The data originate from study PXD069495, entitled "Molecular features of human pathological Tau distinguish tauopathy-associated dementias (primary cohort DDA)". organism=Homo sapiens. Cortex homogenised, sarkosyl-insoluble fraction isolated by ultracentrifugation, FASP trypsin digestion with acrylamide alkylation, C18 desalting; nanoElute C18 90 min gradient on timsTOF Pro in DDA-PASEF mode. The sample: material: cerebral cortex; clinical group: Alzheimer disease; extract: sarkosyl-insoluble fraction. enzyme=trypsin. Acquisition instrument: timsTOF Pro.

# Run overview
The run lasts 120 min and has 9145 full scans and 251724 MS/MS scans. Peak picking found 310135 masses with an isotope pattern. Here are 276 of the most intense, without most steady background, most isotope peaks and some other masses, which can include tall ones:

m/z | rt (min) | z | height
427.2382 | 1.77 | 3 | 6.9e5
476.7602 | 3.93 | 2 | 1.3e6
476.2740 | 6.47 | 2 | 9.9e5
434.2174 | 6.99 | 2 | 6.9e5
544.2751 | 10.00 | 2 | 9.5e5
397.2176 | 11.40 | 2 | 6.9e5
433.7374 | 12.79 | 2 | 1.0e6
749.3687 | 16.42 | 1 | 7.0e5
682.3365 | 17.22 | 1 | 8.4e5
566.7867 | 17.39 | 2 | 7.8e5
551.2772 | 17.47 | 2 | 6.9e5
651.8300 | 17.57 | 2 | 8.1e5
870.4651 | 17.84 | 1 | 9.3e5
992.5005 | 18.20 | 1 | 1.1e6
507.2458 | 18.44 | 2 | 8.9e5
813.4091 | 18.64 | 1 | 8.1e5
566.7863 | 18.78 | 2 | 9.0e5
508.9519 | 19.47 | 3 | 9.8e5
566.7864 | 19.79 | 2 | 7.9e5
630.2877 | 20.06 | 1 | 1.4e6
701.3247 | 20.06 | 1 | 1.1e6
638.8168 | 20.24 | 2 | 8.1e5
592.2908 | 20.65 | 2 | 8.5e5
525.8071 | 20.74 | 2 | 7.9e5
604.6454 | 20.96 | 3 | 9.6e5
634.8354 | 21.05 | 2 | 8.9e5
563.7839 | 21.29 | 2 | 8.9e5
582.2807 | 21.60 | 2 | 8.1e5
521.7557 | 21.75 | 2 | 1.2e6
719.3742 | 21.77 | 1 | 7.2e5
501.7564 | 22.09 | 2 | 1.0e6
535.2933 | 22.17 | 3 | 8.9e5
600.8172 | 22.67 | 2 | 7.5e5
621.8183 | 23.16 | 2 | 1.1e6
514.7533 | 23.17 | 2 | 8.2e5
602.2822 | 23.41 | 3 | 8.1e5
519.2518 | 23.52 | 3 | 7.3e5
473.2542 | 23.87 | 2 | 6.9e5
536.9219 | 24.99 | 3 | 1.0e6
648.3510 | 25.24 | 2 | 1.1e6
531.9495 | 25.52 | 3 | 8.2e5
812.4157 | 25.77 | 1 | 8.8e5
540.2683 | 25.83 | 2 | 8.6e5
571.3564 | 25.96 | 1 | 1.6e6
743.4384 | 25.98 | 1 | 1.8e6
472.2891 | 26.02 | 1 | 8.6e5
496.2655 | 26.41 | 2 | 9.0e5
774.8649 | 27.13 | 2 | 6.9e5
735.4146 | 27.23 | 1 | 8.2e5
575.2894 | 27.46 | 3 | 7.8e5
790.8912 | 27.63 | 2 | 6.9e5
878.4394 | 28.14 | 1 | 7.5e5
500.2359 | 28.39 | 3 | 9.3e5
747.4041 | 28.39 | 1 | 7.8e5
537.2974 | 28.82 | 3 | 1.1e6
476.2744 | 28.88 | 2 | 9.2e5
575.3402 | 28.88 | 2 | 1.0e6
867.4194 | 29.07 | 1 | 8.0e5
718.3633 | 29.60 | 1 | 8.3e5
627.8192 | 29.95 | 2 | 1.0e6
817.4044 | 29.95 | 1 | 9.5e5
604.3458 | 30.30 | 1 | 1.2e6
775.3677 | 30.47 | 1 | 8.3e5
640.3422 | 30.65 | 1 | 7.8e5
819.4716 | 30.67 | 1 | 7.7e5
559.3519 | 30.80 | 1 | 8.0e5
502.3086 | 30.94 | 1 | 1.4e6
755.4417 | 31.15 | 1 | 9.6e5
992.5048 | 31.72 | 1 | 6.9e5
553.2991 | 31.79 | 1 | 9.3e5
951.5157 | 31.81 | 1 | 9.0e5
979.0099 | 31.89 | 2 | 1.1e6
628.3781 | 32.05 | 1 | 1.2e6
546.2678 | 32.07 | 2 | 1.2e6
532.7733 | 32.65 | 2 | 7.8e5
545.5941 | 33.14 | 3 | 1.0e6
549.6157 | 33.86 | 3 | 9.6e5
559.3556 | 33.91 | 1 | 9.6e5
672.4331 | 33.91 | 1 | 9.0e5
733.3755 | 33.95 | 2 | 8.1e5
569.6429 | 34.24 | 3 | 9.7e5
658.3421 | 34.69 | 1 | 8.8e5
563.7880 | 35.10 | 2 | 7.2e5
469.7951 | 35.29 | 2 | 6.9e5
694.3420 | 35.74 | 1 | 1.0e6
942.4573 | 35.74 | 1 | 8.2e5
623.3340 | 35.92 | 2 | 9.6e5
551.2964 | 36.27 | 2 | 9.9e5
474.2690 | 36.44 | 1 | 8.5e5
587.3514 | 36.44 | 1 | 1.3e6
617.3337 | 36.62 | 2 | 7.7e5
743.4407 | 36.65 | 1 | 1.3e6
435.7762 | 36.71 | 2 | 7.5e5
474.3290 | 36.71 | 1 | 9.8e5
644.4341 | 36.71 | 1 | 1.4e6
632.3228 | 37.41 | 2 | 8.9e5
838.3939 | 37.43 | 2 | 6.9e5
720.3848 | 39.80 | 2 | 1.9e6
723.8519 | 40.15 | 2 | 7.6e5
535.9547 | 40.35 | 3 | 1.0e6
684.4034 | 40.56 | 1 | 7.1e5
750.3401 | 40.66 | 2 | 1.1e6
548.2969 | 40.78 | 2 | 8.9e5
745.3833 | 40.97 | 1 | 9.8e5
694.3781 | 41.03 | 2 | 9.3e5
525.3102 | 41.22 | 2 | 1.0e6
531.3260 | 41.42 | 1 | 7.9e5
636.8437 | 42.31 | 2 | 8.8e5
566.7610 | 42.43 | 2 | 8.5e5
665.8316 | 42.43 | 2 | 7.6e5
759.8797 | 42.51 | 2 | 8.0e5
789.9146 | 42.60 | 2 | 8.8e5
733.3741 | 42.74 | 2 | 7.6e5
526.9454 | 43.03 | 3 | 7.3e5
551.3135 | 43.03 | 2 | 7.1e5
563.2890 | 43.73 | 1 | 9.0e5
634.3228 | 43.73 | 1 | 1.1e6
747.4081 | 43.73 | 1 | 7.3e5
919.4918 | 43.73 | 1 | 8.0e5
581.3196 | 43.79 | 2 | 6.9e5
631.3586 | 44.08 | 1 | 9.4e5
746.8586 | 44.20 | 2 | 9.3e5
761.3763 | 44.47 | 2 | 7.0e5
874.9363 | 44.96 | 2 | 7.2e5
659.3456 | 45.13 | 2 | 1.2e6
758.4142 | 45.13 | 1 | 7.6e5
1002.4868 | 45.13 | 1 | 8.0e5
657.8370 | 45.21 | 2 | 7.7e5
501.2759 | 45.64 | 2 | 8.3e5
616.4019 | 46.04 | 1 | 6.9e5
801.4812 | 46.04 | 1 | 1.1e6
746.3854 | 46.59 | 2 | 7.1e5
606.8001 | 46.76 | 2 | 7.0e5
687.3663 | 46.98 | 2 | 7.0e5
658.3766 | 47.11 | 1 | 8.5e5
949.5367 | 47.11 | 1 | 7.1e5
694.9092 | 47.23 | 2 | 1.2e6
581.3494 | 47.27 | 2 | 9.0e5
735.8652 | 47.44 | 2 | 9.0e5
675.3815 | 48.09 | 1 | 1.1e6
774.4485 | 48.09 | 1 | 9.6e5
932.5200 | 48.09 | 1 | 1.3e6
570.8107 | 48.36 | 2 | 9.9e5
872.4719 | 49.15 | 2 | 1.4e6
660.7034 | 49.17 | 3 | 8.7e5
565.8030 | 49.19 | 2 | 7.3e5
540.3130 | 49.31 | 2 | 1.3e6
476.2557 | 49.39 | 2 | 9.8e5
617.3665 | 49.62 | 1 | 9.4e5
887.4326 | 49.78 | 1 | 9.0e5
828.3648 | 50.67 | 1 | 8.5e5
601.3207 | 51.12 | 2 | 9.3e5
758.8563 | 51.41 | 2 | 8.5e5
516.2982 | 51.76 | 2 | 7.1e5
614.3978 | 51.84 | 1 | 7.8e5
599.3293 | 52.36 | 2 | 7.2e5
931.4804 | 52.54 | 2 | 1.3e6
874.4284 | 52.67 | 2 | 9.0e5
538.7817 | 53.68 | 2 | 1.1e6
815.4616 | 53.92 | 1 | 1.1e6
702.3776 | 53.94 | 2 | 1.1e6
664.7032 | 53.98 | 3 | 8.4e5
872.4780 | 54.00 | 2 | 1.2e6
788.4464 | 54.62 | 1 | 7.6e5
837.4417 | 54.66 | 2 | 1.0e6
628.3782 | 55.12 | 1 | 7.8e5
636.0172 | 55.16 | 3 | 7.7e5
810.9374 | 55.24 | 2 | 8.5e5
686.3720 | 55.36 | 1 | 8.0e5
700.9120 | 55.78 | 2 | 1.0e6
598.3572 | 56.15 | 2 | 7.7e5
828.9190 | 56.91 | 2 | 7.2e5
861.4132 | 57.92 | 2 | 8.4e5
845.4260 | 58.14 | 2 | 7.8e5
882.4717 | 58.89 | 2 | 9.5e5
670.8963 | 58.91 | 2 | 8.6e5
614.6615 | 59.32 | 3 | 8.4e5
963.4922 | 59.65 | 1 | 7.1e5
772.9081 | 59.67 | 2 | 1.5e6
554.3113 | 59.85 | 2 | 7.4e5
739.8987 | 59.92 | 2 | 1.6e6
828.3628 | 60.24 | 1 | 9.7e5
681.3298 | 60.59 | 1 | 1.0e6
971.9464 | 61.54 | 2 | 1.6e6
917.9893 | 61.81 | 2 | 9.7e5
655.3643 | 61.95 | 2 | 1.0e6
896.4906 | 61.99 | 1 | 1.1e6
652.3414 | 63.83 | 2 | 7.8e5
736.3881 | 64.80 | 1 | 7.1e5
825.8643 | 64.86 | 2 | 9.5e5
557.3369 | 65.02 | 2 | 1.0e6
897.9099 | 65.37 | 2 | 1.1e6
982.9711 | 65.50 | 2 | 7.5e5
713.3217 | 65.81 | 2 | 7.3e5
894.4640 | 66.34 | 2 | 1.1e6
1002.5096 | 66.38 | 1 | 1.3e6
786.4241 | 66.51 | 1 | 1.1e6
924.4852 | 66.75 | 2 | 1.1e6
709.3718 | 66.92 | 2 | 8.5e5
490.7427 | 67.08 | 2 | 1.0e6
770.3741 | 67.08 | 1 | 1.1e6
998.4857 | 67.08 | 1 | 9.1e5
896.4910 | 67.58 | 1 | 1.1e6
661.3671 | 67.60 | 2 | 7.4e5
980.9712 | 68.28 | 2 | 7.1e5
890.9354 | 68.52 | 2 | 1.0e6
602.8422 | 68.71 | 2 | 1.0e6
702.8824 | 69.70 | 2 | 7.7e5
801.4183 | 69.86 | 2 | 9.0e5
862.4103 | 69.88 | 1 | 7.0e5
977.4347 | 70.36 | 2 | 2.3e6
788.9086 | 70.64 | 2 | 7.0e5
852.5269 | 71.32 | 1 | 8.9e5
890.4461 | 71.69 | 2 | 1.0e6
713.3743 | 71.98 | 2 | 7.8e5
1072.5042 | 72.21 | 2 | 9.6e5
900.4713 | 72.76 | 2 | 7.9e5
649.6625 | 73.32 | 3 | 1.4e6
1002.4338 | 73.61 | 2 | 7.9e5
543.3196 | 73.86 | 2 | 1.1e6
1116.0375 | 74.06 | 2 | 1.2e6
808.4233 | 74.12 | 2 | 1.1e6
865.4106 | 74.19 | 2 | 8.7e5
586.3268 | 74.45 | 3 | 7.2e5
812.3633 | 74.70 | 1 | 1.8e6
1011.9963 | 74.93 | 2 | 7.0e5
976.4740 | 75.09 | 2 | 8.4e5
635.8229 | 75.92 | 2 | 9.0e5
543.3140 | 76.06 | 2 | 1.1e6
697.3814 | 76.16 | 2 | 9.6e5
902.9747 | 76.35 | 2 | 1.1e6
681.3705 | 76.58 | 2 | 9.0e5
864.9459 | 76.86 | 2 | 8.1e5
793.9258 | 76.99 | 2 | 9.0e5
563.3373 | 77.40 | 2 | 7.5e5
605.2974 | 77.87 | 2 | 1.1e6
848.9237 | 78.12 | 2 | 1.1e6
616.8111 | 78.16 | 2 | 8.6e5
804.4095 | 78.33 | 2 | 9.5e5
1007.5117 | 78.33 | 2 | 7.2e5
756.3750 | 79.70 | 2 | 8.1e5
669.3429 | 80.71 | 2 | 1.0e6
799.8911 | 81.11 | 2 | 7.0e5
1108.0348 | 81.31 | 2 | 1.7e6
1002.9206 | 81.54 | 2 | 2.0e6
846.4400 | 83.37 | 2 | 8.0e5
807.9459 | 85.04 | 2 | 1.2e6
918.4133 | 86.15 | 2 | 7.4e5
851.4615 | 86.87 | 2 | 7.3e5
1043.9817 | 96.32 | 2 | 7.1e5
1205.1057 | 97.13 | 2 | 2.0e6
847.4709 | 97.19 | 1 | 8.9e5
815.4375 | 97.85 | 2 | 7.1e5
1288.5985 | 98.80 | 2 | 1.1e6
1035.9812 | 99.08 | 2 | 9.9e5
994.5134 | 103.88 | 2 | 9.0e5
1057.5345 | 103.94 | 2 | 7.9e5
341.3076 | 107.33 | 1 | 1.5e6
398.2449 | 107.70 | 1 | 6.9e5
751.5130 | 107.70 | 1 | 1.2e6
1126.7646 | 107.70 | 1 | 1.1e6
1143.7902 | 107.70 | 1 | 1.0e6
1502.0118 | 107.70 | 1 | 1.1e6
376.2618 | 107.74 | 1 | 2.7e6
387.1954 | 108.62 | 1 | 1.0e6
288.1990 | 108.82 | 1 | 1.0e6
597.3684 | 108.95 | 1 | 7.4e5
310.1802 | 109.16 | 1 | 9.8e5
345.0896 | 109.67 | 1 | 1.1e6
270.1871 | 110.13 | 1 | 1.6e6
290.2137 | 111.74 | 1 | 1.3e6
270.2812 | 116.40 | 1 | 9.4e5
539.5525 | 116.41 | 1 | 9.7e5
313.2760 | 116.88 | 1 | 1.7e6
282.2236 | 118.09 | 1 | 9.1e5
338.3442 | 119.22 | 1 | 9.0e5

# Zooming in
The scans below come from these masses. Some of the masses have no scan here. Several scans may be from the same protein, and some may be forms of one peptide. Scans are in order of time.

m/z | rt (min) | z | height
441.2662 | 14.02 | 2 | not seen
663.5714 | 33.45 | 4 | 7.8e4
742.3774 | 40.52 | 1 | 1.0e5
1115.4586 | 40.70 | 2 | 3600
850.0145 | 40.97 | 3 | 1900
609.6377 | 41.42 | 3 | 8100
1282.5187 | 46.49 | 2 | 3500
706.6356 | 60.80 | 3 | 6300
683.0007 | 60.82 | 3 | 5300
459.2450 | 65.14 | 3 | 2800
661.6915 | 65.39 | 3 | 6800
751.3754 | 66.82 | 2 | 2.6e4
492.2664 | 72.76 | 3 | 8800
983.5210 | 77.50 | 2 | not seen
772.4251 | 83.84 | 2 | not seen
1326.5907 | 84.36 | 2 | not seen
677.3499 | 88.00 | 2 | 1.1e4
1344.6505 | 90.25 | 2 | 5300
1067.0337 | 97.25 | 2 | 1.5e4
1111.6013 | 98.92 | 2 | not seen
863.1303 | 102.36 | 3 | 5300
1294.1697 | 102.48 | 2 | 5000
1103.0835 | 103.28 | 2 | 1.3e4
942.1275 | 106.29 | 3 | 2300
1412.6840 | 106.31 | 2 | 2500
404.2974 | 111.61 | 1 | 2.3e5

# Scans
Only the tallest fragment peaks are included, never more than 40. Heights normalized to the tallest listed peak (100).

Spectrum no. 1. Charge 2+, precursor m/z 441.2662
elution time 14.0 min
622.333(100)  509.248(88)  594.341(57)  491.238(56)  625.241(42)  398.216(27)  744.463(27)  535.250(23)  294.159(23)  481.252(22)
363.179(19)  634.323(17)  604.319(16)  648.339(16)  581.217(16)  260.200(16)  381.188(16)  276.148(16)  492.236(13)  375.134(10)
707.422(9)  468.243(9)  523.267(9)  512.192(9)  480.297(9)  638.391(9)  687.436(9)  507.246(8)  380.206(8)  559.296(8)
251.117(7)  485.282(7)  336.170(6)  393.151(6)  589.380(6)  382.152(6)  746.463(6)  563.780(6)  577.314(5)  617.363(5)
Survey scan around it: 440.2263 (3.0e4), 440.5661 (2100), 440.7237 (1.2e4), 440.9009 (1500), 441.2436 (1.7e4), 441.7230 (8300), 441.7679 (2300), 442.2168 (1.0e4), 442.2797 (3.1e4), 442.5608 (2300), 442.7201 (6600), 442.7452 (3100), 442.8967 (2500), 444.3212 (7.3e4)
Candidate: HGVSQLIK, 99%
Protein: Leucine carboxyl methyltransferase 1 (LCMT1, Q9UIC8)
What each peak is:
m/z 622.333: b6
m/z 509.248: b5
m/z 594.341: a6
m/z 491.238: b5-18
m/z 744.463: y7
m/z 294.159: b3
m/z 481.252: a5
m/z 363.179: b4-18
m/z 604.319: b6-18
m/z 260.200: y2
m/z 381.188: b4
m/z 276.148: b3-18
m/z 687.436: y6

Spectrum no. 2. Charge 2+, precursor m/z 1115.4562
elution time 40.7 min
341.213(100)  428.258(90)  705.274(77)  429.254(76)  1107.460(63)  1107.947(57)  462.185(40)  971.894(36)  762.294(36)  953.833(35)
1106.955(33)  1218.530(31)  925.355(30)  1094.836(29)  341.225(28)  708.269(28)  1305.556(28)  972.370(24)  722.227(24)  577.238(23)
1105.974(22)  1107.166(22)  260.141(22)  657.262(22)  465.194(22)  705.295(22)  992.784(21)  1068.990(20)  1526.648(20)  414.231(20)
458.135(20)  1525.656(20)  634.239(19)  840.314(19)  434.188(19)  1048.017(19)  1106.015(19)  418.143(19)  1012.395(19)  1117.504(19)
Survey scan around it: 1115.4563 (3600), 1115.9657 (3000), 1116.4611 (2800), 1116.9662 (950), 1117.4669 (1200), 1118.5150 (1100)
Candidate: C[Propionamide]IC[Propionamide]NEGYSGEDC[Propionamide]SEVSPPK, 90%
Protein: Tenascin (TNC, P24821)
What each peak is:
m/z 341.213: y3
m/z 428.258: y4
m/z 705.274: b5
m/z 1107.460: prec-17^2+ 13C
m/z 462.185: b3
m/z 971.894: y17^2+
m/z 762.294: b6
m/z 1106.955: prec-17^2+
m/z 1218.530: y11
m/z 925.355: b7
m/z 1305.556: y12
m/z 260.141: a2
m/z 1526.648: y14 13C
m/z 1525.656: y14
m/z 434.188: a3
m/z 418.143: C[Propionamide]NE internal
m/z 1012.395: b8

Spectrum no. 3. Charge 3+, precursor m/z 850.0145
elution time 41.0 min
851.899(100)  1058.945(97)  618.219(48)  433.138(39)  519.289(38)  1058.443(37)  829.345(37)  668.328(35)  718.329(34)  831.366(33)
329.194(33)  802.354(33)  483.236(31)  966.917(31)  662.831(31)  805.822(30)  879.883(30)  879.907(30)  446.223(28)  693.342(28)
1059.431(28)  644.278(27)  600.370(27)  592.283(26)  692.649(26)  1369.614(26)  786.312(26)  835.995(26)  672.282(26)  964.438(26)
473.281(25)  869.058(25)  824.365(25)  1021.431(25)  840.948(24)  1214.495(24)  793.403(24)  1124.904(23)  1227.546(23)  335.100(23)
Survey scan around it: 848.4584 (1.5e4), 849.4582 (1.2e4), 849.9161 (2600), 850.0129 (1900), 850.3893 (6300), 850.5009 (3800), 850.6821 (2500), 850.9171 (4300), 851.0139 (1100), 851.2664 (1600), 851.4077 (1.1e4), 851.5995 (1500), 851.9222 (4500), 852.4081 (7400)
Candidate: C[Propionamide]EEGQC[Propionamide]VC[Propionamide]DEGFAGVDC[Propionamide]SEKR, 90%
Protein: Tenascin (TNC, P24821)
What each peak is:
m/z 618.219: b5
m/z 433.138: b3
m/z 519.289: y4
m/z 1058.443: y18^2+
m/z 829.345: y14^2+
m/z 693.342: y5
m/z 964.438: y8
m/z 1021.431: y17-17^2+

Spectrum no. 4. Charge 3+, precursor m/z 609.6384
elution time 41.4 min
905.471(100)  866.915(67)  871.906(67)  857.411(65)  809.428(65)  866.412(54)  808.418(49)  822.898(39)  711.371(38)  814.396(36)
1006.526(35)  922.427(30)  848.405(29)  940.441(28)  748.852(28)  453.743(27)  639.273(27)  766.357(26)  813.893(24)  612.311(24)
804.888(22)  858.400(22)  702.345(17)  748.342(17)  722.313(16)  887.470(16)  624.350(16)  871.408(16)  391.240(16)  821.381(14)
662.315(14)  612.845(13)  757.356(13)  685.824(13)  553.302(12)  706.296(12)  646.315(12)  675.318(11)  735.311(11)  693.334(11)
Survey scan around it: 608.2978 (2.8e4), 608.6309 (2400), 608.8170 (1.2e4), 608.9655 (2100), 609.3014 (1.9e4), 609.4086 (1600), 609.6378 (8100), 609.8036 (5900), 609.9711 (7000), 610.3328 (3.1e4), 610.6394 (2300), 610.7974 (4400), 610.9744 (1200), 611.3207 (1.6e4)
Candidate: LS[Dehydrated]LEGDHSTPPSAYGSVK, 20%; alternatively LSLEGDHS[Dehydrated]TPPSAYGSVK, 5%; alternatively LSLEGD[Dehydrated]HSTPPSAYGSVK, 5%; alternatively other, 70%
Protein: Annexin A2 (ANXA2, P07355) (or a close relative), if the peptide is right
What each peak is (first sequence):
m/z 905.471: y9
m/z 857.411: y17^2+
m/z 808.418: y8
m/z 822.898: y16^2+
m/z 711.371: y7
m/z 814.396: y16-17^2+
m/z 1006.526: y10
m/z 922.427: b9
m/z 848.405: y17-18^2+
m/z 766.357: y15^2+
m/z 813.893: y16-18^2+
m/z 887.470: y9-18
m/z 821.381: b8
m/z 757.356: y15-18^2+
m/z 553.302: y5

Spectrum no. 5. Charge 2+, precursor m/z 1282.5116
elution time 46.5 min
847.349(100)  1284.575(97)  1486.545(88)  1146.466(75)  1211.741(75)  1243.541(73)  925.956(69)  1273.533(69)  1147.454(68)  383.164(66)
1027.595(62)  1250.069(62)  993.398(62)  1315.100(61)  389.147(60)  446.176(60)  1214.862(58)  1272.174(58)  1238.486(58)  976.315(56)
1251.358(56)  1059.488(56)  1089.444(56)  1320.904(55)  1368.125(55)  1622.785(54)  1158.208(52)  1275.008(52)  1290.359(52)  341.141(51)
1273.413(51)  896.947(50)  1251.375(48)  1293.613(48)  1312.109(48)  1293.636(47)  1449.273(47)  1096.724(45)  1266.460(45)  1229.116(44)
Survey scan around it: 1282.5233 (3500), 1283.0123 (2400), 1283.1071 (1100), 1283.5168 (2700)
Candidate: not identified

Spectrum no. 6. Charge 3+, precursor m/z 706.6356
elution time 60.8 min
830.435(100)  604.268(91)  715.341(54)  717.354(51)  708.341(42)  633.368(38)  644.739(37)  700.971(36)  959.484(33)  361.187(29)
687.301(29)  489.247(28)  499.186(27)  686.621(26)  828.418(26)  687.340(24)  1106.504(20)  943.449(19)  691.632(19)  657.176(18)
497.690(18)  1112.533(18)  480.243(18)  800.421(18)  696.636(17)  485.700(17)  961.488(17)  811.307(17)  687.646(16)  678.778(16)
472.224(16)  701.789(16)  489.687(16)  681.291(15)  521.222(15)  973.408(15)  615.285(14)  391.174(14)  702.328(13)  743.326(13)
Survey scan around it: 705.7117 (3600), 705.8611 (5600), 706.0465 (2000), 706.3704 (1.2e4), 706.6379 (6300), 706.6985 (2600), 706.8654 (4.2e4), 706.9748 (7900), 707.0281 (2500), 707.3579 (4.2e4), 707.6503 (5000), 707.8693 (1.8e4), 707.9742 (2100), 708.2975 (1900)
Candidate: RAEDGSVIDYELIDQDAR, carrying an iron(III) ion in place of three protons (+52.911 Da) at an undetermined site, 90%
Protein: Annexin A2 (ANXA2, P07355)
What each peak is:
m/z 830.435: y7
m/z 604.268: y5
m/z 715.341: b7
m/z 717.354: y6
m/z 644.739: b11^2+
m/z 700.971: prec-17^3+
m/z 361.187: y3
m/z 489.247: y4
m/z 828.418: b8
m/z 687.340: a7
m/z 1106.504: b10
m/z 943.449: b9
m/z 497.690: y8-18^2+
m/z 472.224: b4

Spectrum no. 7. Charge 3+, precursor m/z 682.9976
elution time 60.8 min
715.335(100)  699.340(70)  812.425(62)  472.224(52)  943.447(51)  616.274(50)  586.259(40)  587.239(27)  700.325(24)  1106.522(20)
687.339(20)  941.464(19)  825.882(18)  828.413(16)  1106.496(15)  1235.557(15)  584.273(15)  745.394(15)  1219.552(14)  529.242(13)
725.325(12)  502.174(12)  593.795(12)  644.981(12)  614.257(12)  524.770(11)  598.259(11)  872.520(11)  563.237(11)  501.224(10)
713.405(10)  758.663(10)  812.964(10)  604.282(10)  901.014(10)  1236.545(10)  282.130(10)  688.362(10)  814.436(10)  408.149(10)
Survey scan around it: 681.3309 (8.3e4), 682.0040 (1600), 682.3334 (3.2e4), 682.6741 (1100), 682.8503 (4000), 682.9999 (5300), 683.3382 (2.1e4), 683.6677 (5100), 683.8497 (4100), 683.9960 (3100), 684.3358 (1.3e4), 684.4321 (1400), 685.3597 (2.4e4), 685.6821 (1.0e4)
Candidate: RAEDGSVIDYELID[Dehydrated]QDAR, 45%; alternatively RAEDGSVIDYELIDQD[Dehydrated]AR, 45%; alternatively other, 10%
Protein: Annexin A2 (ANXA2, P07355)
What each peak is (first sequence):
m/z 715.335: b7
m/z 699.340: y6
m/z 812.425: y7
m/z 472.224: b4
m/z 943.447: b9
m/z 616.274: b6
m/z 586.259: y5
m/z 1106.522: b10
m/z 687.339: a7
m/z 941.464: y8
m/z 828.413: b8
m/z 1235.557: b11
m/z 1219.552: y10
m/z 529.242: b5
m/z 598.259: b6-18

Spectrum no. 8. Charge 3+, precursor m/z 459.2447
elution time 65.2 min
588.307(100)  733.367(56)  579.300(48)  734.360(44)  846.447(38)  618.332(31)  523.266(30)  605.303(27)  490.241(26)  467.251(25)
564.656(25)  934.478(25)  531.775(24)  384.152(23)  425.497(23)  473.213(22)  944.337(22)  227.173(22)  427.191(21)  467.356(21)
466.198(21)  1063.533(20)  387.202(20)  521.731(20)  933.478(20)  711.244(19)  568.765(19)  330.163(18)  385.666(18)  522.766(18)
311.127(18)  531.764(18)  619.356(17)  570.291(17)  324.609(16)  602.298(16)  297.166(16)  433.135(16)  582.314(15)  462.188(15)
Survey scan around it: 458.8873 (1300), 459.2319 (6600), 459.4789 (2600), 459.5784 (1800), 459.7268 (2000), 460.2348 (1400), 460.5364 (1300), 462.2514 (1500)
Candidate: SILESLDKWER, 99%
Protein: cAMP-dependent protein kinase type I-alpha regulatory subunit (PRKAR1A, P10644)
What each peak is:
m/z 588.307: y9^2+
m/z 733.367: y5
m/z 579.300: y9-18^2+
m/z 846.447: y6
m/z 618.332: y4
m/z 490.241: y3
m/z 473.213: y3-17
m/z 933.478: y7
m/z 330.163: LES internal
m/z 531.764: y8^2+

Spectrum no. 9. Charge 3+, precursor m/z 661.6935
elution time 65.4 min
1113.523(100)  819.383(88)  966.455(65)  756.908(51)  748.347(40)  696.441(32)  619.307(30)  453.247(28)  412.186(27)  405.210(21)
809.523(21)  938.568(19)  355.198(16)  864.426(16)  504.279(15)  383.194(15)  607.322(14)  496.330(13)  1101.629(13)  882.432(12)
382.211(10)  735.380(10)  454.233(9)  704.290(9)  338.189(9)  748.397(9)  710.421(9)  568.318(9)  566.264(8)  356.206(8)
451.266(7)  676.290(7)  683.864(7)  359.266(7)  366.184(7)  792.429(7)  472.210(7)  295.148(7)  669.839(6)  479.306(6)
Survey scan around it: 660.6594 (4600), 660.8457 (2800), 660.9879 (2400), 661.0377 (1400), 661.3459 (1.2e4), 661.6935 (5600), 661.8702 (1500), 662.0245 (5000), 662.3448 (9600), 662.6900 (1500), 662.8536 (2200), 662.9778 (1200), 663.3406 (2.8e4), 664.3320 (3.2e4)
Candidate: QTGLAPGQEYEISLHIVK, 99%
Protein: Tenascin (TNC, P24821)
What each peak is:
m/z 756.908: y13^2+
m/z 696.441: y6
m/z 453.247: b5-18
m/z 412.186: PGQE internal
m/z 809.523: y7
m/z 938.568: y8
m/z 864.426: b9-18
m/z 383.194: b4-17
m/z 607.322: b7-18
m/z 496.330: y4
m/z 1101.629: y9
m/z 882.432: b9
m/z 382.211: b4-18
m/z 735.380: b8-18
m/z 454.233: b5-17
m/z 704.290: PGQEYE internal
m/z 748.397: y13-17^2+
m/z 451.266: ISLH internal
m/z 359.266: y3
m/z 792.429: y14^2+

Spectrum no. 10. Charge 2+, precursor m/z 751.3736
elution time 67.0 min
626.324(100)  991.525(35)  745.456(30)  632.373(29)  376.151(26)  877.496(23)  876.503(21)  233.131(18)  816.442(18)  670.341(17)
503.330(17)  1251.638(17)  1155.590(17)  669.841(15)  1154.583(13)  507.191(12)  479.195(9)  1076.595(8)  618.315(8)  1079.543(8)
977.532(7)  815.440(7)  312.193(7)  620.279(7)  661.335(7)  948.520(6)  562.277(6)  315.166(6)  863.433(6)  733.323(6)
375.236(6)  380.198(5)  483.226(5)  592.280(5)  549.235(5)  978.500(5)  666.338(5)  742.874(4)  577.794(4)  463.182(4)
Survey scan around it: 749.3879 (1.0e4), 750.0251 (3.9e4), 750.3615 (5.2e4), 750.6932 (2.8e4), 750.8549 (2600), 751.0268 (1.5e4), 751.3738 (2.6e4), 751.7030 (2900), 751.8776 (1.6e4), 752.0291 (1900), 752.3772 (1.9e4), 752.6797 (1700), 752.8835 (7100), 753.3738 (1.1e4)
Candidate: YSPYDMLESIRK, 99%
Protein: Annexin A2 (ANXA2, P07355) (or a close relative)
What each peak is:
m/z 626.324: y10^2+
m/z 991.525: y8
m/z 745.456: y6
m/z 632.373: y5
m/z 376.151: PYD internal
m/z 876.503: y7
m/z 670.341: y11^2+ 13C
m/z 503.330: y4
m/z 1251.638: y10
m/z 1155.590: y9 13C
m/z 669.841: y11^2+
m/z 1154.583: y9
m/z 507.191: PYDM internal
m/z 620.279: PYDML internal
m/z 577.794: y9^2+
m/z 463.182: SPYD internal

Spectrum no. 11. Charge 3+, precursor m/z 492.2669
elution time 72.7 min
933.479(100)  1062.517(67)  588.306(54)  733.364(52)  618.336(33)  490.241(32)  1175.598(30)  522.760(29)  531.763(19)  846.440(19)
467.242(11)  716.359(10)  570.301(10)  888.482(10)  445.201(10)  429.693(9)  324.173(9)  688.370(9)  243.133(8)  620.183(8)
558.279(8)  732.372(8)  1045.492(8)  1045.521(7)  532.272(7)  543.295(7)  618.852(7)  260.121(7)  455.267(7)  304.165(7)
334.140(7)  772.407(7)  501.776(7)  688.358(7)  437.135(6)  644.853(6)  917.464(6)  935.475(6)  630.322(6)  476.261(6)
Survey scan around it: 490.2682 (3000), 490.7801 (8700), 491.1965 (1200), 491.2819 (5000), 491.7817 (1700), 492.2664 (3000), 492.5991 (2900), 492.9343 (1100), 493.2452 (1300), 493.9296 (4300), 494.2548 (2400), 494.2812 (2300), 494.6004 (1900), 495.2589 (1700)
Relative to scan 8, this peptide measures about 99.07 Da heavier. The peaks in common include scan 8's y3, y4, y5, y6, y7, y8^2+ and y9^2+.
Candidate: VSILESLDKWER, 99%
Protein: cAMP-dependent protein kinase type I-alpha regulatory subunit (PRKAR1A, P10644)
What each peak is:
m/z 933.479: y7
m/z 1062.517: y8
m/z 588.306: y9^2+
m/z 733.364: y5
m/z 618.336: y4
m/z 490.241: y3
m/z 1175.598: y9
m/z 522.760: y8-18^2+
m/z 531.763: y8^2+
m/z 846.440: y6
m/z 467.242: y7^2+
m/z 688.370: y11^2+
m/z 243.133: LE internal
m/z 1045.492: y8-17
m/z 543.295: LDKW internal
m/z 304.165: y2
m/z 644.853: y10^2+

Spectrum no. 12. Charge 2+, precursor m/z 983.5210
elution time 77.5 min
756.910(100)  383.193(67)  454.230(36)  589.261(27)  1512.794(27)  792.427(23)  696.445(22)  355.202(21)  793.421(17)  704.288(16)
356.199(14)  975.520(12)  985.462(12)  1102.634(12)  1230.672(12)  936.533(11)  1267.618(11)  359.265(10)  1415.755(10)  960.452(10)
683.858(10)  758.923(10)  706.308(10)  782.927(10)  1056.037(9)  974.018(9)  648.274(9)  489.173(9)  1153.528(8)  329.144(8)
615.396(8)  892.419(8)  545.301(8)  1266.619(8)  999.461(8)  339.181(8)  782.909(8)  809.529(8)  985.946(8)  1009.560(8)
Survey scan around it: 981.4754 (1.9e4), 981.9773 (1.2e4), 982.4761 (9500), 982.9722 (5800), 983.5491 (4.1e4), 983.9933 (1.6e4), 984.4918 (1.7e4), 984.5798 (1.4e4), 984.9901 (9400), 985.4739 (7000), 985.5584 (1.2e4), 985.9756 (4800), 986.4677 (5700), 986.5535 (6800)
Compared with scan 9, this peptide measures about 17.03 Da lighter. Recurring here: that scan's y3, y6, y7, y13^2+ and y14^2+.
Candidate: [Gln->pyro-Glu]-QTGLAPGQEYEISLHIVK, 90%
Protein: Tenascin (TNC, P24821)
What each peak is:
m/z 756.910: y13^2+
m/z 383.193: b4
m/z 454.230: b5
m/z 1512.794: y13
m/z 792.427: y14^2+
m/z 696.445: y6
m/z 704.288: PGQEYE internal
m/z 1230.672: y10
m/z 359.265: y3
m/z 1415.755: y12
m/z 809.529: y7

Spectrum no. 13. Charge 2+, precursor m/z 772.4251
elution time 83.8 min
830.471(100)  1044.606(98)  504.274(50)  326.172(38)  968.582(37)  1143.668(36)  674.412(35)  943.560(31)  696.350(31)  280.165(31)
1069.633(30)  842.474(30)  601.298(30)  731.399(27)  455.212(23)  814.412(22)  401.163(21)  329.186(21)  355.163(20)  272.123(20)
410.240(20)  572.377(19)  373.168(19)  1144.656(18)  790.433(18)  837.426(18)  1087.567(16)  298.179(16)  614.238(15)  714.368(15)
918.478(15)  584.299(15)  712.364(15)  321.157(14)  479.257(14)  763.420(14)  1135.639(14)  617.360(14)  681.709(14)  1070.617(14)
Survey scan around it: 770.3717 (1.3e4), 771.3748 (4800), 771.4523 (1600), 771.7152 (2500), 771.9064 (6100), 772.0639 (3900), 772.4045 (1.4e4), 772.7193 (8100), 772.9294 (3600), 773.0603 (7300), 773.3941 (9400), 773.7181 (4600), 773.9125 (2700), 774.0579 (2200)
Candidate: GVDEVTIVNILTN[Deamidated]R, 95%
Protein: Annexin A2 (ANXA2, P07355)
What each peak is:
m/z 830.471: y7
m/z 1044.606: y9
m/z 504.274: y4
m/z 1143.668: y10
m/z 943.560: y8
m/z 696.350: b7-18
m/z 731.399: y6
m/z 401.163: b4
m/z 272.123: b3
m/z 373.168: a4
m/z 714.368: b7
m/z 763.420: prec-18^2+
m/z 1135.639: b11-18
m/z 617.360: y5

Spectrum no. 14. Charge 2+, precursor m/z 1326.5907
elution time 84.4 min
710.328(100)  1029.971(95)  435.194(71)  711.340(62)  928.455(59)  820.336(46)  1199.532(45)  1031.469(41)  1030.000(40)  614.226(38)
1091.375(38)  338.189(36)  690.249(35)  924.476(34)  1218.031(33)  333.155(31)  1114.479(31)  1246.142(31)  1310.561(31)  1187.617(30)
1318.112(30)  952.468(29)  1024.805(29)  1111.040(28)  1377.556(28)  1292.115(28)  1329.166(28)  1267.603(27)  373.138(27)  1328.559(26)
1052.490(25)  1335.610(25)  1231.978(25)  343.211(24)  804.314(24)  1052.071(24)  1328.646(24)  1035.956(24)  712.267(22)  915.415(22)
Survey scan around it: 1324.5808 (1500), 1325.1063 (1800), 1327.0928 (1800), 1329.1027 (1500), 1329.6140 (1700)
Candidate: no peptide assigned

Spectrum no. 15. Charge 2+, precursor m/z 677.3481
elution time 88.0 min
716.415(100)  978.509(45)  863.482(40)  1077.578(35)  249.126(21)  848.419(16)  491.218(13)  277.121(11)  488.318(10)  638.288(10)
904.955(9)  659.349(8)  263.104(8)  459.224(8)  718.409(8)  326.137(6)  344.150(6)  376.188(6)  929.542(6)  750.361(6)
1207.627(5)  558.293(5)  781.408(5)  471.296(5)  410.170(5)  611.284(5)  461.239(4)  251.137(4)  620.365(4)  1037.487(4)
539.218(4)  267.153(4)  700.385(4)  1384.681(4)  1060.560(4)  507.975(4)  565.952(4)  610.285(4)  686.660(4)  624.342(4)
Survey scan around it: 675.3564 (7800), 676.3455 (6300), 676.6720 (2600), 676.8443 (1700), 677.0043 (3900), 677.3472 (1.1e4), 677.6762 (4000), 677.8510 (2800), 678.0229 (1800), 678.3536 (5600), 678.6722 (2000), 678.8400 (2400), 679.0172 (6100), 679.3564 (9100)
Candidate: FEVDFPMIVTR, 99%
Protein: Leucine carboxyl methyltransferase 1 (LCMT1, Q9UIC8)
What each peak is:
m/z 716.415: y6
m/z 978.509: y8
m/z 863.482: y7
m/z 1077.578: y9
m/z 249.126: a2
m/z 491.218: b4
m/z 277.121: b2
m/z 488.318: y4
m/z 638.288: b5
m/z 263.104: DF internal
m/z 459.224: VDFP internal
m/z 376.188: b3
m/z 471.296: y4-17
m/z 1060.560: y9-17
m/z 610.285: a5

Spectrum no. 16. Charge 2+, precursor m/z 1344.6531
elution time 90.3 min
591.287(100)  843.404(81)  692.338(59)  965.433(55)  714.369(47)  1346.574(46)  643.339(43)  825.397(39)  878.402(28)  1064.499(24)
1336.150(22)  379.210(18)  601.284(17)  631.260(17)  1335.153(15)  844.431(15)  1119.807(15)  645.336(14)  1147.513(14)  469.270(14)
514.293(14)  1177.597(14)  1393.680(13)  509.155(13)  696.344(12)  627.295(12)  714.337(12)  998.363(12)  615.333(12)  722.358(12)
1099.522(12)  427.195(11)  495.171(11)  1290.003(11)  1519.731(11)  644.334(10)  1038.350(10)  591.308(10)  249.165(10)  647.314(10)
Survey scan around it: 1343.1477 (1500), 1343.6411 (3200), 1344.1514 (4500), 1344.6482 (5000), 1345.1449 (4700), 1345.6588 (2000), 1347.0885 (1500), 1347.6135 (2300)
Candidate: AEIVTEAEPEVDNLLVSDATPDGFR as its M+1 isotope, 60%; alternatively AEIVTEAEPEVDN[Deamidated]LLVSDATPDGFR, 20%; alternatively other, 20%
Protein: Tenascin (TNC, P24821), if the peptide is right
What each peak is (first sequence):
m/z 591.287: y5
m/z 843.404: b8
m/z 692.338: y6
m/z 965.433: y9
m/z 714.369: b7
m/z 643.339: b6
m/z 825.397: b8-18
m/z 878.402: y8
m/z 1064.499: y10
m/z 379.210: y3
m/z 1335.153: prec-18^2+
m/z 514.293: b5
m/z 1177.597: y11
m/z 696.344: b7-18
m/z 615.333: a6
m/z 1519.731: y14

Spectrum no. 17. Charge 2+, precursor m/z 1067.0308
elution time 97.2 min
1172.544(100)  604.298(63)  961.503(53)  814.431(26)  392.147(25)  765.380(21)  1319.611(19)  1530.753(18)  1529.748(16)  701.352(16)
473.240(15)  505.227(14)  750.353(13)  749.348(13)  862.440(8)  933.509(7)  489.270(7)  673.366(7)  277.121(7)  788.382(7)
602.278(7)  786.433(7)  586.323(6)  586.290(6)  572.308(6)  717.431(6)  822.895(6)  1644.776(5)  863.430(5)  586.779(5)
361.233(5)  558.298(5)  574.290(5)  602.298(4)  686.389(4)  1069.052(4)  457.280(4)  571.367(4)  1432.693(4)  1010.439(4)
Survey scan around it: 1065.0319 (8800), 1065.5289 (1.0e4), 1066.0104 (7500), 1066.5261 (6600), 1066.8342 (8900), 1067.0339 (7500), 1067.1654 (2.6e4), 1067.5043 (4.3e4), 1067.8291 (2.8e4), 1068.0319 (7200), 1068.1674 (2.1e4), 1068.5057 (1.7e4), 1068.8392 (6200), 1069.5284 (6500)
Candidate: VLFEDPLFPATDDSLYYK, 99%
Protein: Calpain-5 (CAPN5, O15484)
What each peak is:
m/z 1172.544: y10
m/z 604.298: b5
m/z 961.503: b8
m/z 814.431: b7
m/z 392.147: FED internal
m/z 765.380: y13^2+
m/z 1319.611: y11
m/z 1530.753: y13 13C
m/z 1529.748: y13
m/z 701.352: b6
m/z 473.240: y3
m/z 505.227: LFED internal
m/z 933.509: a8
m/z 489.270: b4
m/z 788.382: y6
m/z 586.323: y4
m/z 586.290: b5-18
m/z 822.895: y14^2+
m/z 1644.776: y14
m/z 586.779: y10^2+
m/z 1432.693: y12

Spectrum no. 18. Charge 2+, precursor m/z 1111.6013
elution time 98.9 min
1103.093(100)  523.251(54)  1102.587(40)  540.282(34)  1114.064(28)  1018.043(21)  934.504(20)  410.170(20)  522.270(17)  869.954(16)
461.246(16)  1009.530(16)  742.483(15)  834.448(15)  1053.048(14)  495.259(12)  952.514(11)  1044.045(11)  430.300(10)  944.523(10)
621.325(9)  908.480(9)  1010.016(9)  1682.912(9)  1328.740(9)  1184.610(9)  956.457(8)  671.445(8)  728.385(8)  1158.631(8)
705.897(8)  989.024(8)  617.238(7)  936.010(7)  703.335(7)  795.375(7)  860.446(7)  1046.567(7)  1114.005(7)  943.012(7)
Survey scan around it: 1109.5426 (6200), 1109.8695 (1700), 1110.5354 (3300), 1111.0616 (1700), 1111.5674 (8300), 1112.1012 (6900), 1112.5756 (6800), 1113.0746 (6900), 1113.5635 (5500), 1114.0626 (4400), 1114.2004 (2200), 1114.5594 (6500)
Candidate: QPSNLPGTVAVHILSSTSLMAV, 90%
Protein: Calpain-5 (CAPN5, O15484)
What each peak is:
m/z 1103.093: prec-17^2+
m/z 523.251: b5-17
m/z 1102.587: prec-18^2+
m/z 540.282: b5
m/z 410.170: b4-17
m/z 522.270: b5-18
m/z 1053.048: b21^2+
m/z 1044.045: b21-18^2+
m/z 621.325: y6
m/z 908.480: y9
m/z 1682.912: y17
m/z 1328.740: y13
m/z 1184.610: b12-17
m/z 1158.631: y11
m/z 705.897: b14-17^2+
m/z 1046.567: b11-18
m/z 943.012: b19-18^2+

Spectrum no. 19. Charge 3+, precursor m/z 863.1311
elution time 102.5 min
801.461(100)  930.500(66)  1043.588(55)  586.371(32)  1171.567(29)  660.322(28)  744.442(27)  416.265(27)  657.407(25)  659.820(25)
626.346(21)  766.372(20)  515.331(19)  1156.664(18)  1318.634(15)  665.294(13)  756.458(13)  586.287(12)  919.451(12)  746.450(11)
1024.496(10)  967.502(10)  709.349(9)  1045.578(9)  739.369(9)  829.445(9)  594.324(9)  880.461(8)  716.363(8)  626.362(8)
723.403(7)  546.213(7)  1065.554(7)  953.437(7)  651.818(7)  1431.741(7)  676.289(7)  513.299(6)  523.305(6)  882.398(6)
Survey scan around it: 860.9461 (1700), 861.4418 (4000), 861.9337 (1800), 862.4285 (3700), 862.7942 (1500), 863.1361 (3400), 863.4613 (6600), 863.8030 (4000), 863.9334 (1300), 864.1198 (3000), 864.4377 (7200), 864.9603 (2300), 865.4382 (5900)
Candidate: IVVQGEPGDEFFIILEGSAAVLQR, 99%
Protein: cAMP-dependent protein kinase type I-alpha regulatory subunit (PRKAR1A, P10644)
What each peak is:
m/z 801.461: y8
m/z 930.500: y9
m/z 1043.588: y10
m/z 586.371: y5
m/z 1171.567: b11
m/z 744.442: y7
m/z 416.265: y3
m/z 657.407: y6
m/z 626.346: b6
m/z 515.331: y4
m/z 1156.664: y11
m/z 1318.634: b12
m/z 1024.496: b10
m/z 723.403: b7
m/z 1065.554: y20-18^2+
m/z 1431.741: b13
m/z 513.299: y10-18^2+

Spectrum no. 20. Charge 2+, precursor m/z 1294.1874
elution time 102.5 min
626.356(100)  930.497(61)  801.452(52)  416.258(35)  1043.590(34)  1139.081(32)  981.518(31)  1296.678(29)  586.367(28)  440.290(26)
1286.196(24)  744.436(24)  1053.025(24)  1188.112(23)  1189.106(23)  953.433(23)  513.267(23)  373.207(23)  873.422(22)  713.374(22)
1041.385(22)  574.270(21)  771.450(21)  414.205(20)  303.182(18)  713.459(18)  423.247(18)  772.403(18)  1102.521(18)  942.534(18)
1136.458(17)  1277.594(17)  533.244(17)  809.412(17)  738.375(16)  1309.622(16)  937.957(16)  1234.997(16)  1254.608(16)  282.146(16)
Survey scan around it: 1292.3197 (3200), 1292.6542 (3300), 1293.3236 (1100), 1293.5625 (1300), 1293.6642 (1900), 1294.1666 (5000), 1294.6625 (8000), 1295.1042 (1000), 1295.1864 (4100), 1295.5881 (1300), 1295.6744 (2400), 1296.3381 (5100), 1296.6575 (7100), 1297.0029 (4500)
The same neutral mass as scan 19, in a different charge state and at about the same time. The peaks in common include that scan's b6, y3, y5, y7, y8, y9 and y10.
Candidate: IVVQGEPGDEFFIILEGSAAVLQR, 90%
Protein: cAMP-dependent protein kinase type I-alpha regulatory subunit (PRKAR1A, P10644)
What each peak is:
m/z 626.356: b6
m/z 930.497: y9
m/z 801.452: y8
m/z 416.258: y3
m/z 1043.590: y10
m/z 981.518: y18^2+
m/z 586.367: y5
m/z 440.290: b4
m/z 744.436: y7
m/z 1188.112: y22^2+
m/z 303.182: y2

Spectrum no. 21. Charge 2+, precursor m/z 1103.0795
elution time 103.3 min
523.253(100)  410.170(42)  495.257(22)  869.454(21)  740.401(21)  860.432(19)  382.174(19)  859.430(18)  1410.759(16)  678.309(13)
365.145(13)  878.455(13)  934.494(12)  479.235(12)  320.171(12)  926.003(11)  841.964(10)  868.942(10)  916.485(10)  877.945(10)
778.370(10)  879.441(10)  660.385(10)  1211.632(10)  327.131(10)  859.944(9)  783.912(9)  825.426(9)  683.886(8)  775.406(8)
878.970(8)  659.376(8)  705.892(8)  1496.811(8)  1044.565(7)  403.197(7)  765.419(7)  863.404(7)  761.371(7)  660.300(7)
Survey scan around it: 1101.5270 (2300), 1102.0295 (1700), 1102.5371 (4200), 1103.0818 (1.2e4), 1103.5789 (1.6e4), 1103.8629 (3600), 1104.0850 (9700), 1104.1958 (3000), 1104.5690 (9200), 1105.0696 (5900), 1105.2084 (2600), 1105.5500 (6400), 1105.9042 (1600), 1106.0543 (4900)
Candidate: [Gln->pyro-Glu]-QPSNLPGTVAVHILSSTSLMAV, 60%; alternatively other, 40%
Protein: Calpain-5 (CAPN5, O15484), if the peptide is right
What each peak is:
m/z 523.253: b5
m/z 410.170: b4
m/z 495.257: a5
m/z 740.401: b15-18^2+
m/z 860.432: b9-18 13C
m/z 382.174: a4
m/z 859.430: b9-18
m/z 1410.759: b14
m/z 878.455: b18-17^2+
m/z 934.494: b19-18^2+
m/z 841.964: y17^2+
m/z 877.945: b18-18^2+
m/z 778.370: b8
m/z 783.912: b16-18^2+
m/z 705.892: b14^2+
m/z 660.300: b7-17

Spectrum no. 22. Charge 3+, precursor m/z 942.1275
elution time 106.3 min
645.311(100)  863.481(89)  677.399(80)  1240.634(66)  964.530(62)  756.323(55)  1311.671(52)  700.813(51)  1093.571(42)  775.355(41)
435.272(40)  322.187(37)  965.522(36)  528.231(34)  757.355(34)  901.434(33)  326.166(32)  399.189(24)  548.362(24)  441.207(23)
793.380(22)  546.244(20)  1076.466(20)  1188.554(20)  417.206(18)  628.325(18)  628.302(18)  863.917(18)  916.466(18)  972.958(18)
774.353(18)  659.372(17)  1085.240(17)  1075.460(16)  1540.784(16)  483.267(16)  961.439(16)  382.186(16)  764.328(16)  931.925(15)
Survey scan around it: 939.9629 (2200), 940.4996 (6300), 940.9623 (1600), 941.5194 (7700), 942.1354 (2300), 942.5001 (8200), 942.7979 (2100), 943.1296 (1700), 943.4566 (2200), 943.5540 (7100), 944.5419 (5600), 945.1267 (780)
Candidate: ETSVEVEWDPLDIAFETWEIIFR, 99%
Protein: Tenascin (TNC, P24821)
What each peak is:
m/z 645.311: b6
m/z 863.481: y6
m/z 677.399: y5
m/z 1240.634: y9
m/z 964.530: y7
m/z 1311.671: y10
m/z 1093.571: y8
m/z 435.272: y3
m/z 322.187: y2
m/z 528.231: b5-18
m/z 399.189: b4-18
m/z 548.362: y4
m/z 546.244: b5
m/z 1076.466: b9 13C
m/z 417.206: b4
m/z 774.353: b7
m/z 1075.460: b9

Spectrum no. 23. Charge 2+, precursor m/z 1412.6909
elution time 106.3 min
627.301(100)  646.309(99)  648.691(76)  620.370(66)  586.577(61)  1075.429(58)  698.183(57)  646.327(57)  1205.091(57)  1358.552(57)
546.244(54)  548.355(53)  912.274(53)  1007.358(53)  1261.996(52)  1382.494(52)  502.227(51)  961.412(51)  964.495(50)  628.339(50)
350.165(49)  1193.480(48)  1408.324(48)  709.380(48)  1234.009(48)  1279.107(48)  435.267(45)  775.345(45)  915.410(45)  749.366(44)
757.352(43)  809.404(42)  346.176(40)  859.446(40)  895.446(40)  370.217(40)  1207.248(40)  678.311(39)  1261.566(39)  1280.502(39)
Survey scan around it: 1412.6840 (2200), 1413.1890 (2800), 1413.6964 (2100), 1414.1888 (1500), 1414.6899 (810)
The same neutral mass as scan 22, at another charge and at about the same time. Shared peaks include scan 22's b5, y3 and y4.
Candidate: ETSVEVEWDPLDIAFETWEIIFR, 60%; alternatively other, 40%
Protein: Tenascin (TNC, P24821), if the peptide is right
What each peak is:
m/z 627.301: b6-18
m/z 546.244: b5
m/z 548.355: y4
m/z 435.267: y3

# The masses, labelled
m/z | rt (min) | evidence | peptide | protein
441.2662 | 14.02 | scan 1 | HGVSQLIK | LCMT1
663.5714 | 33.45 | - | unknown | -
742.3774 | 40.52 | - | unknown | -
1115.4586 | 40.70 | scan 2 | C[Propionamide]IC[Propionamide]NEGYSGEDC[Propionamide]SEVSPPK | TNC
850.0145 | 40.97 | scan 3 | C[Propionamide]EEGQC[Propionamide]VC[Propionamide]DEGFAGVDC[Propionamide]SEKR | TNC
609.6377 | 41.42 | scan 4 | LS[Dehydrated]LEGDHSTPPSAYGSVK (only a guess) | ANXA2 (or a close relative), if the peptide is right
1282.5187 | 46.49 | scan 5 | unknown | -
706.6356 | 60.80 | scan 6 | RAEDGSVIDYELIDQDAR, carrying an iron(III) ion in place of three protons (+52.911 Da) at an undetermined site | ANXA2
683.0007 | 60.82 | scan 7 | RAEDGSVIDYELID[Dehydrated]QDAR (site uncertain) | ANXA2
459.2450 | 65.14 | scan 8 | SILESLDKWER | PRKAR1A
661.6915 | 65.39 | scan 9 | QTGLAPGQEYEISLHIVK | TNC
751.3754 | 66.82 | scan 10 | YSPYDMLESIRK | ANXA2 (or a close relative)
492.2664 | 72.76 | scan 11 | VSILESLDKWER | PRKAR1A
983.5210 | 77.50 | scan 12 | [Gln->pyro-Glu]-QTGLAPGQEYEISLHIVK | TNC
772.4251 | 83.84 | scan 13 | GVDEVTIVNILTN[Deamidated]R | ANXA2
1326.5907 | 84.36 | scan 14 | unknown | -
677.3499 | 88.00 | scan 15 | FEVDFPMIVTR | LCMT1
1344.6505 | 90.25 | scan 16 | AEIVTEAEPEVDNLLVSDATPDGFR as its M+1 isotope (uncertain) | TNC, if the peptide is right
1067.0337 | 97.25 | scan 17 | VLFEDPLFPATDDSLYYK | CAPN5
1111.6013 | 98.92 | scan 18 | QPSNLPGTVAVHILSSTSLMAV | CAPN5
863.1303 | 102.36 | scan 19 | IVVQGEPGDEFFIILEGSAAVLQR | PRKAR1A
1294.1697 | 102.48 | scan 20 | IVVQGEPGDEFFIILEGSAAVLQR | PRKAR1A
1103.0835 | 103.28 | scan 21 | [Gln->pyro-Glu]-QPSNLPGTVAVHILSSTSLMAV (uncertain) | CAPN5, if the peptide is right
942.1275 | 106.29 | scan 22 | ETSVEVEWDPLDIAFETWEIIFR | TNC
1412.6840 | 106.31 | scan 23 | ETSVEVEWDPLDIAFETWEIIFR (uncertain) | TNC, if the peptide is right
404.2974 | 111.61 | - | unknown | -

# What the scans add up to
- Scans 1 and 15: 2 peptides of Leucine carboxyl methyltransferase 1 (LCMT1, Q9UIC8). These scans cover residues 75-82 and 119-129 of its 334 residues.
- Scans 2, 3, 9, 12 and 22: 4 peptides of Tenascin (TNC, P24821). These scans cover residues 356-376, 609-627, 725-747 and 770-787 of its 2201 residues. Scans 16 and 23 may belong here too.
- Scans 6, 7, 10 and 13: 3 peptides of Annexin A2 (ANXA2, P07355). These scans cover residues 50-63, 179-196 and 235-246 of its 339 residues. 1 of the peptides could also come from a close relative. Scan 4 may belong here too.
- Scans 8, 11, 19 and 20: 3 peptides of cAMP-dependent protein kinase type I-alpha regulatory subunit (PRKAR1A, P10644). These scans cover residues 253-264 and 282-305 of its 381 residues.
- Scans 17 and 18: 2 peptides of Calpain-5 (CAPN5, O15484). These scans cover residues 25-42 and 619-640 of its 640 residues. Scan 21 may belong here too.